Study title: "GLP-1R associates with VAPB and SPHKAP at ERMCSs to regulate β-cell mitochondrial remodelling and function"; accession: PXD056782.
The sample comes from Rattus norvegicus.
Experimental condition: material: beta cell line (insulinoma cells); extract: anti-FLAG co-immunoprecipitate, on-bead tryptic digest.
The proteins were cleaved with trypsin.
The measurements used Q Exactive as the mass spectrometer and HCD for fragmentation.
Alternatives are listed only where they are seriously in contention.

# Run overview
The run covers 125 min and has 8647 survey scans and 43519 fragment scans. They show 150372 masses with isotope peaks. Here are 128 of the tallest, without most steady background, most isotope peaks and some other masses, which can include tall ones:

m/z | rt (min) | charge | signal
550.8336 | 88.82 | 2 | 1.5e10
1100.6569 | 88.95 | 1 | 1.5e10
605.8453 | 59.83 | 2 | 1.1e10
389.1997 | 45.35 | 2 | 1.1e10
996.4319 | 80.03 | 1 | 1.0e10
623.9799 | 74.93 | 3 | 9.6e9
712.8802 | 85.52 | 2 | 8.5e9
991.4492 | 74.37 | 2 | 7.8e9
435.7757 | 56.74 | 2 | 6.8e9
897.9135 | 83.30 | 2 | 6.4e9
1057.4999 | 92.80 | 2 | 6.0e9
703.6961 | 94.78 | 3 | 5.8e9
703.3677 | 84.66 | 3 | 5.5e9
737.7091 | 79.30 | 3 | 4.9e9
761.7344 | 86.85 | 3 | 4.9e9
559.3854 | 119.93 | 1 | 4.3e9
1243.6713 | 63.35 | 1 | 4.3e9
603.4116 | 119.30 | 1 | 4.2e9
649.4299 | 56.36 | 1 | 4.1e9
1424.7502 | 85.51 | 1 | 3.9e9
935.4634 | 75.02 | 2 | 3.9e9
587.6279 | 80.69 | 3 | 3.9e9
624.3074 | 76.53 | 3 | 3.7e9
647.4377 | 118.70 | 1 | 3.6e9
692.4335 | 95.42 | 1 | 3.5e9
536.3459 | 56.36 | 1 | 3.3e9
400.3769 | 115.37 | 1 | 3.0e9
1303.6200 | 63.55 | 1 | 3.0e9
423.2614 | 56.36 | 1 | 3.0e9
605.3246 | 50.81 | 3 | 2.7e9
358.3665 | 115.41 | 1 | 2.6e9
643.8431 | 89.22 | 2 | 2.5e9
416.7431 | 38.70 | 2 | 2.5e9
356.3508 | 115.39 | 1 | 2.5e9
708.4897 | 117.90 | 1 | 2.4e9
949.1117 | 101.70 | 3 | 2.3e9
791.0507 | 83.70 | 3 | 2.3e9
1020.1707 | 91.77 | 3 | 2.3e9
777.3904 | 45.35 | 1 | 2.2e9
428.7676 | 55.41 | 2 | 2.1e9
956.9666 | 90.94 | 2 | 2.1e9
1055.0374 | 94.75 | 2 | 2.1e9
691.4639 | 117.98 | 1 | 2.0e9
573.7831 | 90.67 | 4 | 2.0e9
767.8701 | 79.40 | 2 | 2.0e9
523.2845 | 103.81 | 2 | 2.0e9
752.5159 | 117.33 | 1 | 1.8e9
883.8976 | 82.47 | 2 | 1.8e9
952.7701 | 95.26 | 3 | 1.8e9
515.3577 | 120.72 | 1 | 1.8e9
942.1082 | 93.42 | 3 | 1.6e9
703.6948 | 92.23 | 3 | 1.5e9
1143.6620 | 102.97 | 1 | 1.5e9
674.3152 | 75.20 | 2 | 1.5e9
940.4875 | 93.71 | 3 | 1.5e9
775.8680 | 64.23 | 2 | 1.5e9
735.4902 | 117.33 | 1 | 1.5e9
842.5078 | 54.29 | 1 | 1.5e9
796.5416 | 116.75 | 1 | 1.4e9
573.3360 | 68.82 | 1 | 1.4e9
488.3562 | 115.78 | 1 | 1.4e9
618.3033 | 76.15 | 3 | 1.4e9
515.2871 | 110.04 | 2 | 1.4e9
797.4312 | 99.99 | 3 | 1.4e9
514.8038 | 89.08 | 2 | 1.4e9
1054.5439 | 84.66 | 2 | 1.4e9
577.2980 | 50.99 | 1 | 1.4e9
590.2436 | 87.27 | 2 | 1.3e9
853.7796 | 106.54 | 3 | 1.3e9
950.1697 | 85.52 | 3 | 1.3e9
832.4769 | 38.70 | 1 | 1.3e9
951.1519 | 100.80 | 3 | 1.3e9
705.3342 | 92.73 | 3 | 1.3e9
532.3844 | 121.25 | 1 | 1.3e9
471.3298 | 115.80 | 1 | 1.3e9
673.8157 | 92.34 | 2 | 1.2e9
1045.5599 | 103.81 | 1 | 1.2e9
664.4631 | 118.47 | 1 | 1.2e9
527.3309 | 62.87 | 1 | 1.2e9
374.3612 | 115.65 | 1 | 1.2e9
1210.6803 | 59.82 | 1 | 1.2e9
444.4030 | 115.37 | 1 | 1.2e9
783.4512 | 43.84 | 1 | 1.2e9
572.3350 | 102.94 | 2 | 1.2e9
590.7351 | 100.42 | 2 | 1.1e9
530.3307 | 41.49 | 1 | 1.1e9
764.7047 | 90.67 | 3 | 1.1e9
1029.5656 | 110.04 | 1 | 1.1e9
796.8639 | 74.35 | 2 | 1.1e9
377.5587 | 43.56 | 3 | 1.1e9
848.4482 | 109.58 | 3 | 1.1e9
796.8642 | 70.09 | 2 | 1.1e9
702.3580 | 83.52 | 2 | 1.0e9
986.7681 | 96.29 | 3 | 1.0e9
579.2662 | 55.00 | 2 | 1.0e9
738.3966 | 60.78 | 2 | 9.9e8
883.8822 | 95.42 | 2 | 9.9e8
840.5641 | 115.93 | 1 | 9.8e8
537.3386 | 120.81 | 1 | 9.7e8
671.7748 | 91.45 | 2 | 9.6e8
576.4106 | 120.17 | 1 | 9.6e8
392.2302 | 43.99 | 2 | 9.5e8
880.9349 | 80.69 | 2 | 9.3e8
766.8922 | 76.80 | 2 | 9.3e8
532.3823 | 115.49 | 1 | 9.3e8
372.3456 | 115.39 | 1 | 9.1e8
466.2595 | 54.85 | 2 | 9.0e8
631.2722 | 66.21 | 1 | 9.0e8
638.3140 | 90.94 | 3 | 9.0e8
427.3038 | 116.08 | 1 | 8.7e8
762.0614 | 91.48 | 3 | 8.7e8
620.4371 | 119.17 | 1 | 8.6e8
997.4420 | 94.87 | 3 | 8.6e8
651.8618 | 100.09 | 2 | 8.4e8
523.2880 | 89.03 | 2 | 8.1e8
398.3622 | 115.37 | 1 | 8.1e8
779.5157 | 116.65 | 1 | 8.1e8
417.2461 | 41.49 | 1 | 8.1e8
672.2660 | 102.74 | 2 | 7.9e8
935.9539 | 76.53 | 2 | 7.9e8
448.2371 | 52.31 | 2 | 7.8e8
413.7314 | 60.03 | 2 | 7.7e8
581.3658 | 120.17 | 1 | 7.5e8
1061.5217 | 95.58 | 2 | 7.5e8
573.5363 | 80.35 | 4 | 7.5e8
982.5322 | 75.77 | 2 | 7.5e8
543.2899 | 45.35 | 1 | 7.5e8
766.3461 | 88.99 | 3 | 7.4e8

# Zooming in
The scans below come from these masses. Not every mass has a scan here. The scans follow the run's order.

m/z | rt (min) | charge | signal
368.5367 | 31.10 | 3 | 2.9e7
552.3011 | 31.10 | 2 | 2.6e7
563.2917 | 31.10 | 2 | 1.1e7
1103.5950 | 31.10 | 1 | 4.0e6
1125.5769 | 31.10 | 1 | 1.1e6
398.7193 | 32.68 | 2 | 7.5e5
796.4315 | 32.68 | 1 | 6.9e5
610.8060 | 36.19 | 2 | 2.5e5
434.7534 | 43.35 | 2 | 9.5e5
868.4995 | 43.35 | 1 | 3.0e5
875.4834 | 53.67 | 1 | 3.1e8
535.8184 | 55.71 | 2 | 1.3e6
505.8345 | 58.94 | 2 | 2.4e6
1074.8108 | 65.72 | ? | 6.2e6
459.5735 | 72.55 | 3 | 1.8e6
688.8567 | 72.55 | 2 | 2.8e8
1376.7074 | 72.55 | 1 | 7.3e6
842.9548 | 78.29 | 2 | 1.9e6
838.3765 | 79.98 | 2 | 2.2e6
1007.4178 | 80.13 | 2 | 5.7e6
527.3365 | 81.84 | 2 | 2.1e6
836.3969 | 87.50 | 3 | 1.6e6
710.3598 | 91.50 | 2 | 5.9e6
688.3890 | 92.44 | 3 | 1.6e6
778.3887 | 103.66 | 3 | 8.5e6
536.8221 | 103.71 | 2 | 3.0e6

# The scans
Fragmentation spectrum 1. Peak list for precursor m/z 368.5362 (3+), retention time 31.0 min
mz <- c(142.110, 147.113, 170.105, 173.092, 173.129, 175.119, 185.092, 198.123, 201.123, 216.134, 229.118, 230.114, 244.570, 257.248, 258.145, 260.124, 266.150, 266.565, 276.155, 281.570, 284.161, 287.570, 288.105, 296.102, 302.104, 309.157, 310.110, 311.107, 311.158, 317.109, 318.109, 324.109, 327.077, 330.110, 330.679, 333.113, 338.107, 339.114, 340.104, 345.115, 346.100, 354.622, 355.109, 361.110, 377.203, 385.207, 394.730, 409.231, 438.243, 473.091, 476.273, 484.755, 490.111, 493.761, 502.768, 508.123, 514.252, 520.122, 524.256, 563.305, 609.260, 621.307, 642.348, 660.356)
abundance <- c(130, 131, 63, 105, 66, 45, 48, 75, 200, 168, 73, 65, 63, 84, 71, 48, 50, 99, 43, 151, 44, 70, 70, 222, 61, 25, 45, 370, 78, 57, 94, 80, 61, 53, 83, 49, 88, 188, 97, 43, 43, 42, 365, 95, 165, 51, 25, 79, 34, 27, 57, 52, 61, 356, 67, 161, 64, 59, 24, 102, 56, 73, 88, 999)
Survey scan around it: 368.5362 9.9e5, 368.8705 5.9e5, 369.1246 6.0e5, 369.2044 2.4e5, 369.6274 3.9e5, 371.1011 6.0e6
Ion assignments:
ion	m/z
y1	147.113
y2	276.155
y3	377.203
y4	476.273
y5	563.305
y6	660.356
y6++	330.679
y7++	394.730
y8++	438.243
y9++	502.768
b2	229.118
y2-H2O	258.145
y6-H2O	642.348
y9-H2O++	493.761
a2	201.123
int(PSV-H2O)	266.150
int(PSV)	284.161
int(PSVT)	385.207
int(PSVTE)	514.252
Ranked matches:
  VESKPSVTEK 99%

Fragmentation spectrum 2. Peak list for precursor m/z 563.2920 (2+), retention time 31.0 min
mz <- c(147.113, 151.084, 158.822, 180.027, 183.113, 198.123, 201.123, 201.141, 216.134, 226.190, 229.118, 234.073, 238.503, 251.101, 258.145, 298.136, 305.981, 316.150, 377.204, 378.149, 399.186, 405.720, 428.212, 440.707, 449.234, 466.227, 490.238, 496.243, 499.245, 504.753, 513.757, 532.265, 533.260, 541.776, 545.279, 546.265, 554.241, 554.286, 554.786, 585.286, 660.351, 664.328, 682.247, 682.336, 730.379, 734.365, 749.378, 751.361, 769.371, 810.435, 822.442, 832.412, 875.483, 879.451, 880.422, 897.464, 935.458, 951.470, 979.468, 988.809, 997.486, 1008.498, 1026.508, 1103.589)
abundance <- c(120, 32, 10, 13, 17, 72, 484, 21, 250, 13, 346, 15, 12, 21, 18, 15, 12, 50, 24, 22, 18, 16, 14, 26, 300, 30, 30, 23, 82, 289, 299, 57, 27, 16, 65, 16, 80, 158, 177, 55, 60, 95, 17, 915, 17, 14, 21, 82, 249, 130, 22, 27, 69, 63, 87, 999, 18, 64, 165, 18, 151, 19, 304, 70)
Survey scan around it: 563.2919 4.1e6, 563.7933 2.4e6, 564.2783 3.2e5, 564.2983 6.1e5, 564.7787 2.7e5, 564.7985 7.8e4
Relative to scan 1, the neutral mass is about 21.98 Da heavier. The peaks in common include that scan's b2 and y1. Moved by the same mass, divided by the ion's charge: scan 1's y2 to 298.136, y3 to 399.186, y5 to 585.286, y6 to 682.336, y7++ to 405.720.
Ion assignments:
ion	m/z
y1	147.113
y2	298.136
y3	399.186
y5	585.286
y6	682.336
y7	810.435
y7++	405.720
y8	897.464
y8++	449.234
y9	1026.508
y9++	513.757
b2	229.118
b3	316.150
b9	979.468
b9++	490.238
y6-H2O	664.328
y8-H2O	879.451
y9-H2O	1008.498
y9-H2O++	504.753
a2	201.123
a9	951.470
prec-H2O++	554.286
int(SK-H2O)	198.123
int(SK)	216.134
prec-H2O++ isotope	554.786
Ranked matches:
  VESKPSVTEK with a sodium ion in place of a proton (+21.982 Da); the site is not settled 90%

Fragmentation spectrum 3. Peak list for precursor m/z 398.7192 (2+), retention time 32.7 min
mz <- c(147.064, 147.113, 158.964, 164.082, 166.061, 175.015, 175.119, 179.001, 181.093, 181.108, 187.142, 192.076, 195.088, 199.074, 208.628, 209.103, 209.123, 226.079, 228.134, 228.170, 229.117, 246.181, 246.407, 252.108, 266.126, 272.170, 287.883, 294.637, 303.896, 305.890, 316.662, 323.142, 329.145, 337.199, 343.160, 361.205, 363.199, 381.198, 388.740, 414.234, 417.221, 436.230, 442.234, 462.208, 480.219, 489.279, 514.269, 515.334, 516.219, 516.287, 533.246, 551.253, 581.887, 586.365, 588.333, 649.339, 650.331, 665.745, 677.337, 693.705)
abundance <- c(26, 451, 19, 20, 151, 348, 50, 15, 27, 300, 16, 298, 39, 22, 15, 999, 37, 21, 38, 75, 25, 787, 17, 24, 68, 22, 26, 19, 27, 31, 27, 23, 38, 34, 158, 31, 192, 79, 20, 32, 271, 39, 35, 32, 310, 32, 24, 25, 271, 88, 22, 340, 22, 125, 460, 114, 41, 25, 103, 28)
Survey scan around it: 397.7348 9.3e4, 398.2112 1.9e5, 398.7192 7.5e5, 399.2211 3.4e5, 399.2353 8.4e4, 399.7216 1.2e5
Ion assignments:
ion	m/z
y1	147.113
y2	246.181
y3	361.205
y6	588.333
y7++	363.199
b2	209.103
b3	266.126
b4	323.142
b5	436.230
b6	551.253
b7	650.331
y2-H2O	228.170
b6-H2O	533.246
b7-H2O++	316.662
a2	181.108
int(HG)	195.088
int(GGI)	228.134
int(ID)	229.117
int(HGG)	252.108
int(GGID)	343.160
Ranked matches:
  AHGGIDVK 99%

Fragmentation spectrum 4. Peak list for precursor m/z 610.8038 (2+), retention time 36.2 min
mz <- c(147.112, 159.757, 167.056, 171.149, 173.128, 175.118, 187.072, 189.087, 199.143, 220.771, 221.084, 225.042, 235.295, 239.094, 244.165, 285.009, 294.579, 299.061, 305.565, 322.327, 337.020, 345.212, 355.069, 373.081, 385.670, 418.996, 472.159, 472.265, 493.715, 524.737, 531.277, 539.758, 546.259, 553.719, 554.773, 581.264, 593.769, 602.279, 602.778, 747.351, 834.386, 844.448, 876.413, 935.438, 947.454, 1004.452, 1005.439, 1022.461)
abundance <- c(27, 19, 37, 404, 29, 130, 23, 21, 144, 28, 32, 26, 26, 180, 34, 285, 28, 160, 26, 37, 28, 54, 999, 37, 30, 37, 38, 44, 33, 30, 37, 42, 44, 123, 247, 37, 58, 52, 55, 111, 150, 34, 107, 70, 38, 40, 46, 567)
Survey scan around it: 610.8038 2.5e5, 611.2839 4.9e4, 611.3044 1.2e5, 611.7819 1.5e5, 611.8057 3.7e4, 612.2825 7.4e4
Ion assignments:
ion	m/z
y1	147.112
y2	244.165
y3	345.212
y7	747.351
y8	834.386
y9	935.438
y10	1022.461
b2	199.143
b6	531.277
y10-H2O	1004.452
y10-NH3	1005.439
a2	171.149
Ranked matches:
  VVSTSGTEDTPK 99%

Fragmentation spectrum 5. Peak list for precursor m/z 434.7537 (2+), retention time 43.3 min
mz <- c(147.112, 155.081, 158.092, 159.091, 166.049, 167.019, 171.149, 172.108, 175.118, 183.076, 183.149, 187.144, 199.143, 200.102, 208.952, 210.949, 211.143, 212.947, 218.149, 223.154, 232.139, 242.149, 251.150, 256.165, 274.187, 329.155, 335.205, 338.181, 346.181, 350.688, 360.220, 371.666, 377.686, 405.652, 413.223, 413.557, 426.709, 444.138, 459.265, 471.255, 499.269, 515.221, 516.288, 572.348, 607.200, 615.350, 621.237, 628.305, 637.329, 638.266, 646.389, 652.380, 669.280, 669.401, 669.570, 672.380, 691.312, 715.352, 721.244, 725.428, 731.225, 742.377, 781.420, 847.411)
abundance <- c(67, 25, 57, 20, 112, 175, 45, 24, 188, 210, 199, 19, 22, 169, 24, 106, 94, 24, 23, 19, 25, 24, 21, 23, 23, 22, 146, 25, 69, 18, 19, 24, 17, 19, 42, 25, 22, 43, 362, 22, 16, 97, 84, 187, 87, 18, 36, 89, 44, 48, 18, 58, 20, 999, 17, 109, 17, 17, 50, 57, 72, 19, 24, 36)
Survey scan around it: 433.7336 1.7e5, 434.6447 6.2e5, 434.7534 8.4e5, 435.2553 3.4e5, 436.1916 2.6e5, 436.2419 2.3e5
Ion assignments:
ion	m/z
y1	175.118
y2	232.139
y3	346.181
y4	459.265
y5	572.348
y6	669.401
y6++	335.205
b2	200.102
y1-NH3	158.092
y3-NH3	329.155
y6-NH3	652.380
b2-NH3	183.076
a2	172.108
int(PI-CO)	183.149
int(PI)	211.143
Ranked matches:
  AQPILNGR 99%

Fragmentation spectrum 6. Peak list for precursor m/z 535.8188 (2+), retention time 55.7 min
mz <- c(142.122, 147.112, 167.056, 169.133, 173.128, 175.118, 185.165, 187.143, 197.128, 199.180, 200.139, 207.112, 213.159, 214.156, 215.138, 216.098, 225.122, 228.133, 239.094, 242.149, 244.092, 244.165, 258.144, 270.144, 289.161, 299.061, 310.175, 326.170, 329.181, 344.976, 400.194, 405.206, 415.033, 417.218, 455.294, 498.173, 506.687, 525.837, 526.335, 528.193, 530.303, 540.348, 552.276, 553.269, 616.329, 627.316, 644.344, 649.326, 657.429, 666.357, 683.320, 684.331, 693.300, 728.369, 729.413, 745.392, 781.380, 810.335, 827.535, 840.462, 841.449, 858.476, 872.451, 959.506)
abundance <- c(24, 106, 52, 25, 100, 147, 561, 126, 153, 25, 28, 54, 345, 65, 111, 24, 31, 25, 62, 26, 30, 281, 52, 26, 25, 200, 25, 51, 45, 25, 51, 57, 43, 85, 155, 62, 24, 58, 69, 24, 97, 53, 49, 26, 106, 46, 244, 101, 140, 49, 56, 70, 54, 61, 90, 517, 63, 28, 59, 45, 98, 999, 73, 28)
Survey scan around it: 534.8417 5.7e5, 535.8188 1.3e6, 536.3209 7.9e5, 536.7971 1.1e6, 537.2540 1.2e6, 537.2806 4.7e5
Ion assignments:
ion	m/z
y1	175.118
y2	289.161
y3	417.218
y4	530.303
y5	644.344
y6	745.392
y7	858.476
b2	213.159
y3-NH3	400.194
y5-NH3	627.316
y6-NH3	728.369
y7-H2O	840.462
y7-NH3	841.449
a2	185.165
int(LT-CO)	187.143
int(LT-H2O)	197.128
int(NI-CO)	200.139
int(IQ-CO)	214.156
int(LT)	215.138
int(TN)	216.098
int(NI)	228.133
int(IQ)	242.149
int(LTN)	329.181
Ranked matches:
  VILTNIQNR 99%

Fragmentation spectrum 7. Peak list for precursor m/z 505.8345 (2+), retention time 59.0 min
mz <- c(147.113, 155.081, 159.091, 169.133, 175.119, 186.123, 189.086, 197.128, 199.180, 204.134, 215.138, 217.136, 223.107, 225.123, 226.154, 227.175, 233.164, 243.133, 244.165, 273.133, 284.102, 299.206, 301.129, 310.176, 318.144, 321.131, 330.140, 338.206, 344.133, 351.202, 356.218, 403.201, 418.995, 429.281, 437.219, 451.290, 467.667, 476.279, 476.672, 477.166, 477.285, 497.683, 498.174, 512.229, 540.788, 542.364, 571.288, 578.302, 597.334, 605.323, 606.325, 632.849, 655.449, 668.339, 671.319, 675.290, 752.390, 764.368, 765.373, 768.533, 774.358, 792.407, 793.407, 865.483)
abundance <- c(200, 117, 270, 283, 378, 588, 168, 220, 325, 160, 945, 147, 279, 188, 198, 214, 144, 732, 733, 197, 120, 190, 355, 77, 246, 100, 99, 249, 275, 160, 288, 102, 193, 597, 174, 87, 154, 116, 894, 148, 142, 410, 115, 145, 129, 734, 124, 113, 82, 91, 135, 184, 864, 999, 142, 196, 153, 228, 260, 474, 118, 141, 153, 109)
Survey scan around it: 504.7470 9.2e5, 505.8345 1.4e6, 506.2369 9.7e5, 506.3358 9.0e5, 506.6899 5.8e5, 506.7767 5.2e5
Ion assignments:
ion	m/z
y1	147.113
y2	244.165
y4	429.281
y5	542.364
y6	655.449
y7	768.533
b2	243.133
b3	356.218
y2-H2O	226.154
b2-H2O	225.123
b3-H2O	338.206
b4-H2O	451.290
a2	215.138
int(LGK)	299.206
Ranked matches:
  ELILLGKPK 99%

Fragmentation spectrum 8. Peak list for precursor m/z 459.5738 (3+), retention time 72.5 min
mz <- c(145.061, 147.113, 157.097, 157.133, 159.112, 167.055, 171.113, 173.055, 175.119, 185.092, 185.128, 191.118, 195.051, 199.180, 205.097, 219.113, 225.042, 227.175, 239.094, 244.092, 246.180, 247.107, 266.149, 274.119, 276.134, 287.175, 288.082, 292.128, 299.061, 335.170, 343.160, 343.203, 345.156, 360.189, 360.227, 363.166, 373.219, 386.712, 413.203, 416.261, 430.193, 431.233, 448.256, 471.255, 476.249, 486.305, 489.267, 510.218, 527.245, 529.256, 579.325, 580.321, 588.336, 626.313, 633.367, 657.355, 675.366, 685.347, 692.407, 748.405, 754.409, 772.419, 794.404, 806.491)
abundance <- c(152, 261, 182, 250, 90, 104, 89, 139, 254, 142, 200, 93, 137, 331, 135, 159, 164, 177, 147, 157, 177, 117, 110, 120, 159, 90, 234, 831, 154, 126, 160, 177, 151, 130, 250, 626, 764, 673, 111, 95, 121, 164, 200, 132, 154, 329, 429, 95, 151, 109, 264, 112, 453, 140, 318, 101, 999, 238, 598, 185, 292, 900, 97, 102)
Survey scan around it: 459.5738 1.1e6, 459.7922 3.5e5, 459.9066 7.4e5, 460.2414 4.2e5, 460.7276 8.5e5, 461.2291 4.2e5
Ion assignments:
ion	m/z
y1	147.113
y2	246.180
y3	360.227
y4	489.267
y5	588.336
y6	675.366
y7	772.419
y7++	386.712
b2	145.061
b3	292.128
b4	363.166
b5	476.249
y4-H2O	471.255
y6-H2O	657.355
y7-H2O	754.409
b3-H2O	274.119
b4-H2O	345.156
a4	335.170
a5	448.256
int(PS-CO)	157.097
int(AL-CO)	157.133
int(PS)	185.092
int(AL)	185.128
int(FA-CO)	191.118
int(GF)	205.097
int(FA)	219.113
int(EN)	244.092
int(GFA)	276.134
int(VEN)	343.160
int(EPSV)	413.203
int(SVEN)	430.193
int(PSVEN)	527.245
int(PSVENV)	626.313
Ranked matches:
  SGFALEPSVENVK 99%

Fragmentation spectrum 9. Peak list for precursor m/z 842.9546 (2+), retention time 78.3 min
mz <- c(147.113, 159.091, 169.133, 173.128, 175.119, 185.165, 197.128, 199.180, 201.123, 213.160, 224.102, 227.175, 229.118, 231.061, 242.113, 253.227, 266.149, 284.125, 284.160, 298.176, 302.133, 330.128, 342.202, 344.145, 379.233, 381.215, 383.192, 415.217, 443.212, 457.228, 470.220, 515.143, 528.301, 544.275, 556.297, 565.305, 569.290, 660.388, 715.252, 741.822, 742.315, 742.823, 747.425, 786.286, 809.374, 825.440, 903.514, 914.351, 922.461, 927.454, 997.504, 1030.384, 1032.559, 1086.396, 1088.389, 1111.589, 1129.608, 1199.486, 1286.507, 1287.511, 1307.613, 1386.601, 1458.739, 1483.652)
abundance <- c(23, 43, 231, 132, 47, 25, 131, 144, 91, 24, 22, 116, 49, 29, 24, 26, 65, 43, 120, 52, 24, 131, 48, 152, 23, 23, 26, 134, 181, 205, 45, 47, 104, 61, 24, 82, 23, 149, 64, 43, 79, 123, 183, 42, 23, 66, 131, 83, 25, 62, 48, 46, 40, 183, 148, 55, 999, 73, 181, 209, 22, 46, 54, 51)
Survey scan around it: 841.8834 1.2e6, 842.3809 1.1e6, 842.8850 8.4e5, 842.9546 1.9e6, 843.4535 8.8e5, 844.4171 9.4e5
Ion assignments:
ion	m/z
y1	147.113
y6	660.388
y7	747.425
y9	903.514
y10	1032.559
y11	1129.608
y11++	565.305
y14	1458.739
b2	227.175
b3	342.202
b4	457.228
b5	556.297
y11-H2O	1111.589
a2	199.180
a5	528.301
int(VSP-H2O)	266.149
int(PEG)	284.125
int(VSP)	284.160
int(DDV)	330.128
int(LDD)	344.145
int(VPEG)	383.192
int(LDDV)	443.212
int(PEGVS)	470.220
Ranked matches:
  ILDDVPEGVSPTTTLK 99%

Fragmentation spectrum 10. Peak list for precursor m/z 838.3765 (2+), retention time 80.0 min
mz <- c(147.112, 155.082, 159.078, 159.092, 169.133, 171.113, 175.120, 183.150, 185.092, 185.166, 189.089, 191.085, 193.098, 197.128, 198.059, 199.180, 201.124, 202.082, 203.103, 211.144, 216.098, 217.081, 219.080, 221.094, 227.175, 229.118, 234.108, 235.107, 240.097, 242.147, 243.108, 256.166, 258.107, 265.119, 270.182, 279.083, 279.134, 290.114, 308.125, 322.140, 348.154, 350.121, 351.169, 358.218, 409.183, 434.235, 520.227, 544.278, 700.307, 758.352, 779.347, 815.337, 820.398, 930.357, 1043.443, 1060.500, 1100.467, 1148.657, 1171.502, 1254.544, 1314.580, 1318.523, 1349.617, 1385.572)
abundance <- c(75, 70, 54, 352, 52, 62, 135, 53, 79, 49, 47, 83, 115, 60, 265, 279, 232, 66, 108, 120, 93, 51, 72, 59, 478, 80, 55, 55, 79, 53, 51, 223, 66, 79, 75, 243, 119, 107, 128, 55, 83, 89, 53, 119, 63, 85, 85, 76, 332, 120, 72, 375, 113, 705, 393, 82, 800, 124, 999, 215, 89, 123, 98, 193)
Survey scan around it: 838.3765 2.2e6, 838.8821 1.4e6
Ion assignments:
ion	m/z
y1	175.120
y4	434.235
y6	700.307
y7	815.337
y8	930.357
y9	1043.443
y10	1100.467
y11	1171.502
y12	1318.523
b2	227.175
b3	358.218
y12-CH4SO	1254.544
y13-CH4SO	1385.572
a2	199.180
int(GI)	171.113
int(TS)	189.089
int(M(+15.99)A-CO)	191.085
int(ID-CO)	201.124
int(M(+15.99)A)	219.080
int(ID)	229.118
int(AGI)	242.147
int(YT)	265.119
int(MM(+15.99))	279.083
int(MM(+15.99)A)	350.121
Ranked matches:
  LLMM(+15.99)AGIDDCYTSAR 99%

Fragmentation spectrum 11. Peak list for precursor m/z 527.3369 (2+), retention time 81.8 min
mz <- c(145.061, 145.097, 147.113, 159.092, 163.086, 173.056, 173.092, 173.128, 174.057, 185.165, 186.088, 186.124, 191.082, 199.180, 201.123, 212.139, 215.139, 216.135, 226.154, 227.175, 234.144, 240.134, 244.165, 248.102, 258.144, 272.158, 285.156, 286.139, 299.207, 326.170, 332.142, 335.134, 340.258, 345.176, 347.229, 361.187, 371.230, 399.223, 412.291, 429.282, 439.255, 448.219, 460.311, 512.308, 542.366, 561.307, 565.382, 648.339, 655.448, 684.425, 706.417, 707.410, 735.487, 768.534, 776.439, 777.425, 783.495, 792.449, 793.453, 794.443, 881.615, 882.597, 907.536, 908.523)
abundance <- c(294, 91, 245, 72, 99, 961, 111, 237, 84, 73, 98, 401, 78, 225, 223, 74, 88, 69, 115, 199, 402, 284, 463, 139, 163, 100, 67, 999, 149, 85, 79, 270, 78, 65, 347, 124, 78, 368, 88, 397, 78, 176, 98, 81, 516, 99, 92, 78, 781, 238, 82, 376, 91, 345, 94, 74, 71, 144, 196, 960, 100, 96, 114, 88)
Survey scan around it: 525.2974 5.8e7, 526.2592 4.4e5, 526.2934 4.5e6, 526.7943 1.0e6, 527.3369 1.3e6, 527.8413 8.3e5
Relative to scan 7, the neutral mass is about 43.00 Da heavier. The peaks in common include scan 7's y1, y2, y4, y5, y6 and y7. Shifted by that mass: scan 7's b2 to 286.139, b3 to 399.223.
Ion assignments:
ion	m/z
y1	147.113
y2	244.165
y4	429.282
y5	542.366
y6	655.448
y7	768.534
y8	881.615
b1	173.056
b2	286.139
b3	399.223
b4	512.308
y2-H2O	226.154
a1	145.061
a2	258.144
a3	371.230
int(GK)	186.124
int(LI-CO)	199.180
int(LI)	227.175
int(LGK)	299.207
int(LIL)	340.258
int(LLGK)	412.291
b1 isotope	174.057
Ranked matches:
  (+43.01)-ELILLGKPK 90%

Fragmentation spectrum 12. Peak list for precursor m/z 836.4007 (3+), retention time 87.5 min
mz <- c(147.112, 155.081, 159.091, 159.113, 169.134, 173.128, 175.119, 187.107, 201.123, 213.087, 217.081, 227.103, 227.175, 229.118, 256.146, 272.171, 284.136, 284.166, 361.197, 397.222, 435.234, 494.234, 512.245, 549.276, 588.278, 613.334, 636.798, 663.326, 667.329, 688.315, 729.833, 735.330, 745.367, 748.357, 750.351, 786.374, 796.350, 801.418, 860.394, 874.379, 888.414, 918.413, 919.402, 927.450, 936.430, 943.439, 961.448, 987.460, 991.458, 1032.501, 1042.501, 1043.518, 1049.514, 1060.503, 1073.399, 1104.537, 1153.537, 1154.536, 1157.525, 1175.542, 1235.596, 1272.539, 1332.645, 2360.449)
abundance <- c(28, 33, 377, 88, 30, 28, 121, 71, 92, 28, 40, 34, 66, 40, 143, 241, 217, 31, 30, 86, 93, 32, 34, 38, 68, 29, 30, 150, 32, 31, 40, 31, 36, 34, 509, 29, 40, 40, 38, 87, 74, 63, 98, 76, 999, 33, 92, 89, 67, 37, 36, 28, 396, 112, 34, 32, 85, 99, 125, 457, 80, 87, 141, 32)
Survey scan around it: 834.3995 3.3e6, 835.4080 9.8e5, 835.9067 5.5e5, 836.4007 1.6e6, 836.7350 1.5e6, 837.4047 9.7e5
Ion assignments:
ion	m/z
y1	175.119
y2	272.171
y3	435.234
y4	549.276
y5	663.326
y6	750.351
y7	936.430
y8	1049.514
y9	1235.596
y10	1332.645
b7	745.367
b8	860.394
b9	961.448
b10	1060.503
b11	1175.542
b11++	588.278
b12++	636.798
b13++	729.833
b14++	786.374
y7-H2O	918.413
y7-NH3	919.402
y8-NH3	1032.501
b9-H2O	943.439
b10-H2O	1042.501
b11-H2O	1157.525
int(TV-CO)	173.128
int(TV)	201.123
int(DP)	213.087
int(DT)	217.081
int(PW-CO)	256.146
int(PW)	284.136
int(PWL)	397.222
Imm-W	159.091
Ranked matches:
  STLGEKEDTVDPWLWSNNYPR 98%

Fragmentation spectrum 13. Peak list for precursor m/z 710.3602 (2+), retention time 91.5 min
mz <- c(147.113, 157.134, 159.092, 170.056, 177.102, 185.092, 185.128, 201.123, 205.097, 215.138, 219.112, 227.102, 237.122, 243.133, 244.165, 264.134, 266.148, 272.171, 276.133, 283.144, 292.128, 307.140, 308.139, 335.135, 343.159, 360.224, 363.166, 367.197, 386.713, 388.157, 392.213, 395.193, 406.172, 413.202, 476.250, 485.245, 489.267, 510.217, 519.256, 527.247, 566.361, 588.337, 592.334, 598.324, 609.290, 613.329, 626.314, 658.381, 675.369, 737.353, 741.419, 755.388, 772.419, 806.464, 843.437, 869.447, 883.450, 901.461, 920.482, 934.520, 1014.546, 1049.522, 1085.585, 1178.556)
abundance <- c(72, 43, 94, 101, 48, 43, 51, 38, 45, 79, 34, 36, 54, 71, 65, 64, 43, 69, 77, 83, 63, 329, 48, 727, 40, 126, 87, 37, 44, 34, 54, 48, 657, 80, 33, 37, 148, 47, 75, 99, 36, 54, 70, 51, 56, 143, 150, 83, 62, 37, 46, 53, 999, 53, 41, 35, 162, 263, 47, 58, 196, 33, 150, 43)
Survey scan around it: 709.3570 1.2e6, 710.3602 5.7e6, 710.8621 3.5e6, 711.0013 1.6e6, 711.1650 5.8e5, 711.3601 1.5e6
Relative to scan 8, the neutral mass is about 43.01 Da heavier. Recurring here: that scan's y1, y3, y4, y5, y6, y7 and y7++. Shifted by that mass: that scan's b3 to 335.135, b4 to 406.172, b5 to 519.256.
Ion assignments:
ion	m/z
y1	147.113
y3	360.224
y4	489.267
y5	588.337
y6	675.369
y7	772.419
y7++	386.713
y8	901.461
y9	1014.546
y10	1085.585
b3	335.135
b4	406.172
b5	519.256
y7-NH3	755.388
y8-H2O	883.450
b2-H2O	170.056
b4-H2O	388.157
a3	307.140
int(AL-CO)	157.134
int(GF-CO)	177.102
int(PS)	185.092
int(AL)	185.128
int(GF)	205.097
int(LE-CO)	215.138
int(FA)	219.112
int(EP)	227.102
int(LE)	243.133
int(GFA)	276.133
int(VEN)	343.159
int(EPSV)	413.202
int(PSVEN)	527.247
int(PSVENV)	626.314
Ranked matches:
  (+43.01)-SGFALEPSVENVK 90%

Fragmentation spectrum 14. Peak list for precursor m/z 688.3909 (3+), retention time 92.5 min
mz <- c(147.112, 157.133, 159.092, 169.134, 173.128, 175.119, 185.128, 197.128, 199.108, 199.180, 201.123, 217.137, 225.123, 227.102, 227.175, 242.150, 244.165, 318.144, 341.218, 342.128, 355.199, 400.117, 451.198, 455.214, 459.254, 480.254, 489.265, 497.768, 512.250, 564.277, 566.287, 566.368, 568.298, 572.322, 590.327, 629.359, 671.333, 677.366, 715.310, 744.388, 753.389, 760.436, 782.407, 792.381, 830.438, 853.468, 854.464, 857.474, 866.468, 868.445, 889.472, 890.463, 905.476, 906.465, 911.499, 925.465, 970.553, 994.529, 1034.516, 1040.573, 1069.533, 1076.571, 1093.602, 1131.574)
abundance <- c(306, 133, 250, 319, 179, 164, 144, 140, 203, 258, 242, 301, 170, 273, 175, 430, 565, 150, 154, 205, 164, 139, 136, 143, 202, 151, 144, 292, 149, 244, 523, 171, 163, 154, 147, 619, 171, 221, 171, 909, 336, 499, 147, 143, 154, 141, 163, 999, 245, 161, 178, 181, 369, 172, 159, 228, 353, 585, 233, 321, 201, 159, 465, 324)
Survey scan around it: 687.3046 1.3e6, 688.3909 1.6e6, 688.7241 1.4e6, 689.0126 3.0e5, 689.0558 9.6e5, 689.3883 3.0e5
Ion assignments:
ion	m/z
y1	147.112
y2	244.165
y4	459.254
y6	629.359
y7	744.388
y8	857.474
y9	970.553
y17++	911.499
b2	242.150
b7	753.389
b8	866.468
b9	994.529
b9++	497.768
b10	1093.602
y3-NH3	355.199
b2-NH3	225.123
b10-NH3	1076.571
int(LS-CO)	173.128
int(II-CO)	199.180
int(LS)	201.123
int(II)	227.175
int(LQV)	341.218
int(HTLQ)	480.254
Ranked matches:
  LQTTAHTLQVIIDGLSQPK 99%

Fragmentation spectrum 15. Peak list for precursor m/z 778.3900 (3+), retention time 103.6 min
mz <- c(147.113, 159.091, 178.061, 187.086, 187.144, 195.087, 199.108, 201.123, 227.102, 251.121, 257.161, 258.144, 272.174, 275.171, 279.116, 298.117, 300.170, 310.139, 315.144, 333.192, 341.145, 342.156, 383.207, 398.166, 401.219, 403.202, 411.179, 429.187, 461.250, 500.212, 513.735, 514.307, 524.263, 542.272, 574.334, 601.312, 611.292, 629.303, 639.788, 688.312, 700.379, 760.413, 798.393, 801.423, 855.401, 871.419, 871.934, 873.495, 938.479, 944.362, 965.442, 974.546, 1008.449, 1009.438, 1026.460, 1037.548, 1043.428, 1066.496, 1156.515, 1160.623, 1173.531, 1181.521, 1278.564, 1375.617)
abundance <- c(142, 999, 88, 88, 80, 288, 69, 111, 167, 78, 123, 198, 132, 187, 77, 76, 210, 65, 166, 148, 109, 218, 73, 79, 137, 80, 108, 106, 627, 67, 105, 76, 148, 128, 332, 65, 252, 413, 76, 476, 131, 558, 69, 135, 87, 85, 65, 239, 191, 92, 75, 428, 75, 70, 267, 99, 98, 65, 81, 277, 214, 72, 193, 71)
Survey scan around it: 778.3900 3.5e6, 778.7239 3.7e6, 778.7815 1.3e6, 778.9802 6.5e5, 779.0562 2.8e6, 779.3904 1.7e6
Ion assignments:
ion	m/z
y1	147.113
y2	275.171
y3	461.250
y4	574.334
y5	760.413
y6	873.495
y7	974.546
y8	1160.623
b2	195.087
b3	342.156
b4	429.187
b5	542.272
b6	629.303
b8	855.401
b10	1026.460
b10++	513.735
b11	1173.531
y2-H2O	257.161
y2-NH3	258.144
b4-H2O	411.179
b5-H2O	524.263
b6-H2O	611.292
b10-H2O	1008.449
b10-NH3	1009.438
a6	601.312
int(PE-CO)	199.108
int(SL)	201.123
int(PE)	227.102
int(IW-CO)	272.174
int(IW)	300.170
int(WQ)	315.144
int(PEN)	341.145
int(WTI-H2O)	383.207
int(PENG)	398.166
int(WTI)	401.219
Imm-W	159.091
Ranked matches:
  GHFSLSPENGFWTIWLWQK 99%

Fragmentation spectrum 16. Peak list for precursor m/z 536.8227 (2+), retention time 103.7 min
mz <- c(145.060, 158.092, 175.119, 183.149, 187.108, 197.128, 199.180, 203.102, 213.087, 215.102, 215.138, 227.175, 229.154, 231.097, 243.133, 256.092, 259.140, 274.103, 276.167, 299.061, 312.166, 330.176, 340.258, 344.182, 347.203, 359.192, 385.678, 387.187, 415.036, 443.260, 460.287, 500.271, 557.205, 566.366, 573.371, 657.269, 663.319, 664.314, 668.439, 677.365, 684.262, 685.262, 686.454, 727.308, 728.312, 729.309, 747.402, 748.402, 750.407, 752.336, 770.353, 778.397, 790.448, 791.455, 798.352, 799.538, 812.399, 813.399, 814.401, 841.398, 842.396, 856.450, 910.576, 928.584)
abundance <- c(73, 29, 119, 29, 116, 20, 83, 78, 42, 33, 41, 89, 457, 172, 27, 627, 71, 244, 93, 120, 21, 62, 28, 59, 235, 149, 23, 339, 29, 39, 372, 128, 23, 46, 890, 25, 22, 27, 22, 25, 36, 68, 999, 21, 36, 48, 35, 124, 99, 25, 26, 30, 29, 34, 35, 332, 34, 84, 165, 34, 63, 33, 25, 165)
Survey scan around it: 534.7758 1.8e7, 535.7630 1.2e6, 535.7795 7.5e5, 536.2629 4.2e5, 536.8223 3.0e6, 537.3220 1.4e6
Ion assignments:
ion	m/z
y1	175.119
y2	276.167
y3	347.203
y4	460.287
y5	573.371
y6	686.454
y7	799.538
y8	928.584
b1	145.060
b2	274.103
b3	387.187
b4	500.271
y1-NH3	158.092
y2-NH3	259.140
y3-NH3	330.176
y4-NH3	443.260
y6-H2O	668.439
y8-H2O	910.576
b2-H2O	256.092
a3	359.192
int(II-CO)	199.180
int(EI-CO)	215.138
int(II)	227.175
int(EI)	243.133
int(III)	340.258
Ranked matches:
  (+43.01)-TEIIILATR 90%

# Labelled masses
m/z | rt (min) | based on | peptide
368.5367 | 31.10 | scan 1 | VESKPSVTEK
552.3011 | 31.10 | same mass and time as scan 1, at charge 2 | VESKPSVTEK
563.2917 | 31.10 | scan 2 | VESKPSVTEK + a sodium ion in place of a proton (+21.982 Da) (site open)
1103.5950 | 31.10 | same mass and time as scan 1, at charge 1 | VESKPSVTEK
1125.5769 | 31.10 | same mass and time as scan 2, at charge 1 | VESKPSVTEK + a sodium ion in place of a proton (+21.982 Da) (site open)
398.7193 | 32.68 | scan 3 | AHGGIDVK
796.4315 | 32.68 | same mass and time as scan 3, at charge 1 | AHGGIDVK
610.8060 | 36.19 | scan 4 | VVSTSGTEDTPK
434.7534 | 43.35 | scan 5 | AQPILNGR
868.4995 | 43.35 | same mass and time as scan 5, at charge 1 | AQPILNGR
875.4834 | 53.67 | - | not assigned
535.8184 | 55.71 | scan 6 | VILTNIQNR
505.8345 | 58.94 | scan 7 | ELILLGKPK
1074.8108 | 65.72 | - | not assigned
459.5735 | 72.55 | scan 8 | SGFALEPSVENVK
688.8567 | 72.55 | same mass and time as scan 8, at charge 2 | SGFALEPSVENVK
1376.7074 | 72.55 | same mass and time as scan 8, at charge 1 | SGFALEPSVENVK
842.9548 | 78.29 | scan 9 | ILDDVPEGVSPTTTLK
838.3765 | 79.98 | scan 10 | LLMM(+15.99)AGIDDCYTSAR
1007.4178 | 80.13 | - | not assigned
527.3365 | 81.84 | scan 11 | (+43.01)-ELILLGKPK
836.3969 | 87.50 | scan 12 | STLGEKEDTVDPWLWSNNYPR
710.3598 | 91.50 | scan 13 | (+43.01)-SGFALEPSVENVK
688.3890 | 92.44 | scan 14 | LQTTAHTLQVIIDGLSQPK
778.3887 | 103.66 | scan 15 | GHFSLSPENGFWTIWLWQK
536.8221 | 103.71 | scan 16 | (+43.01)-TEIIILATR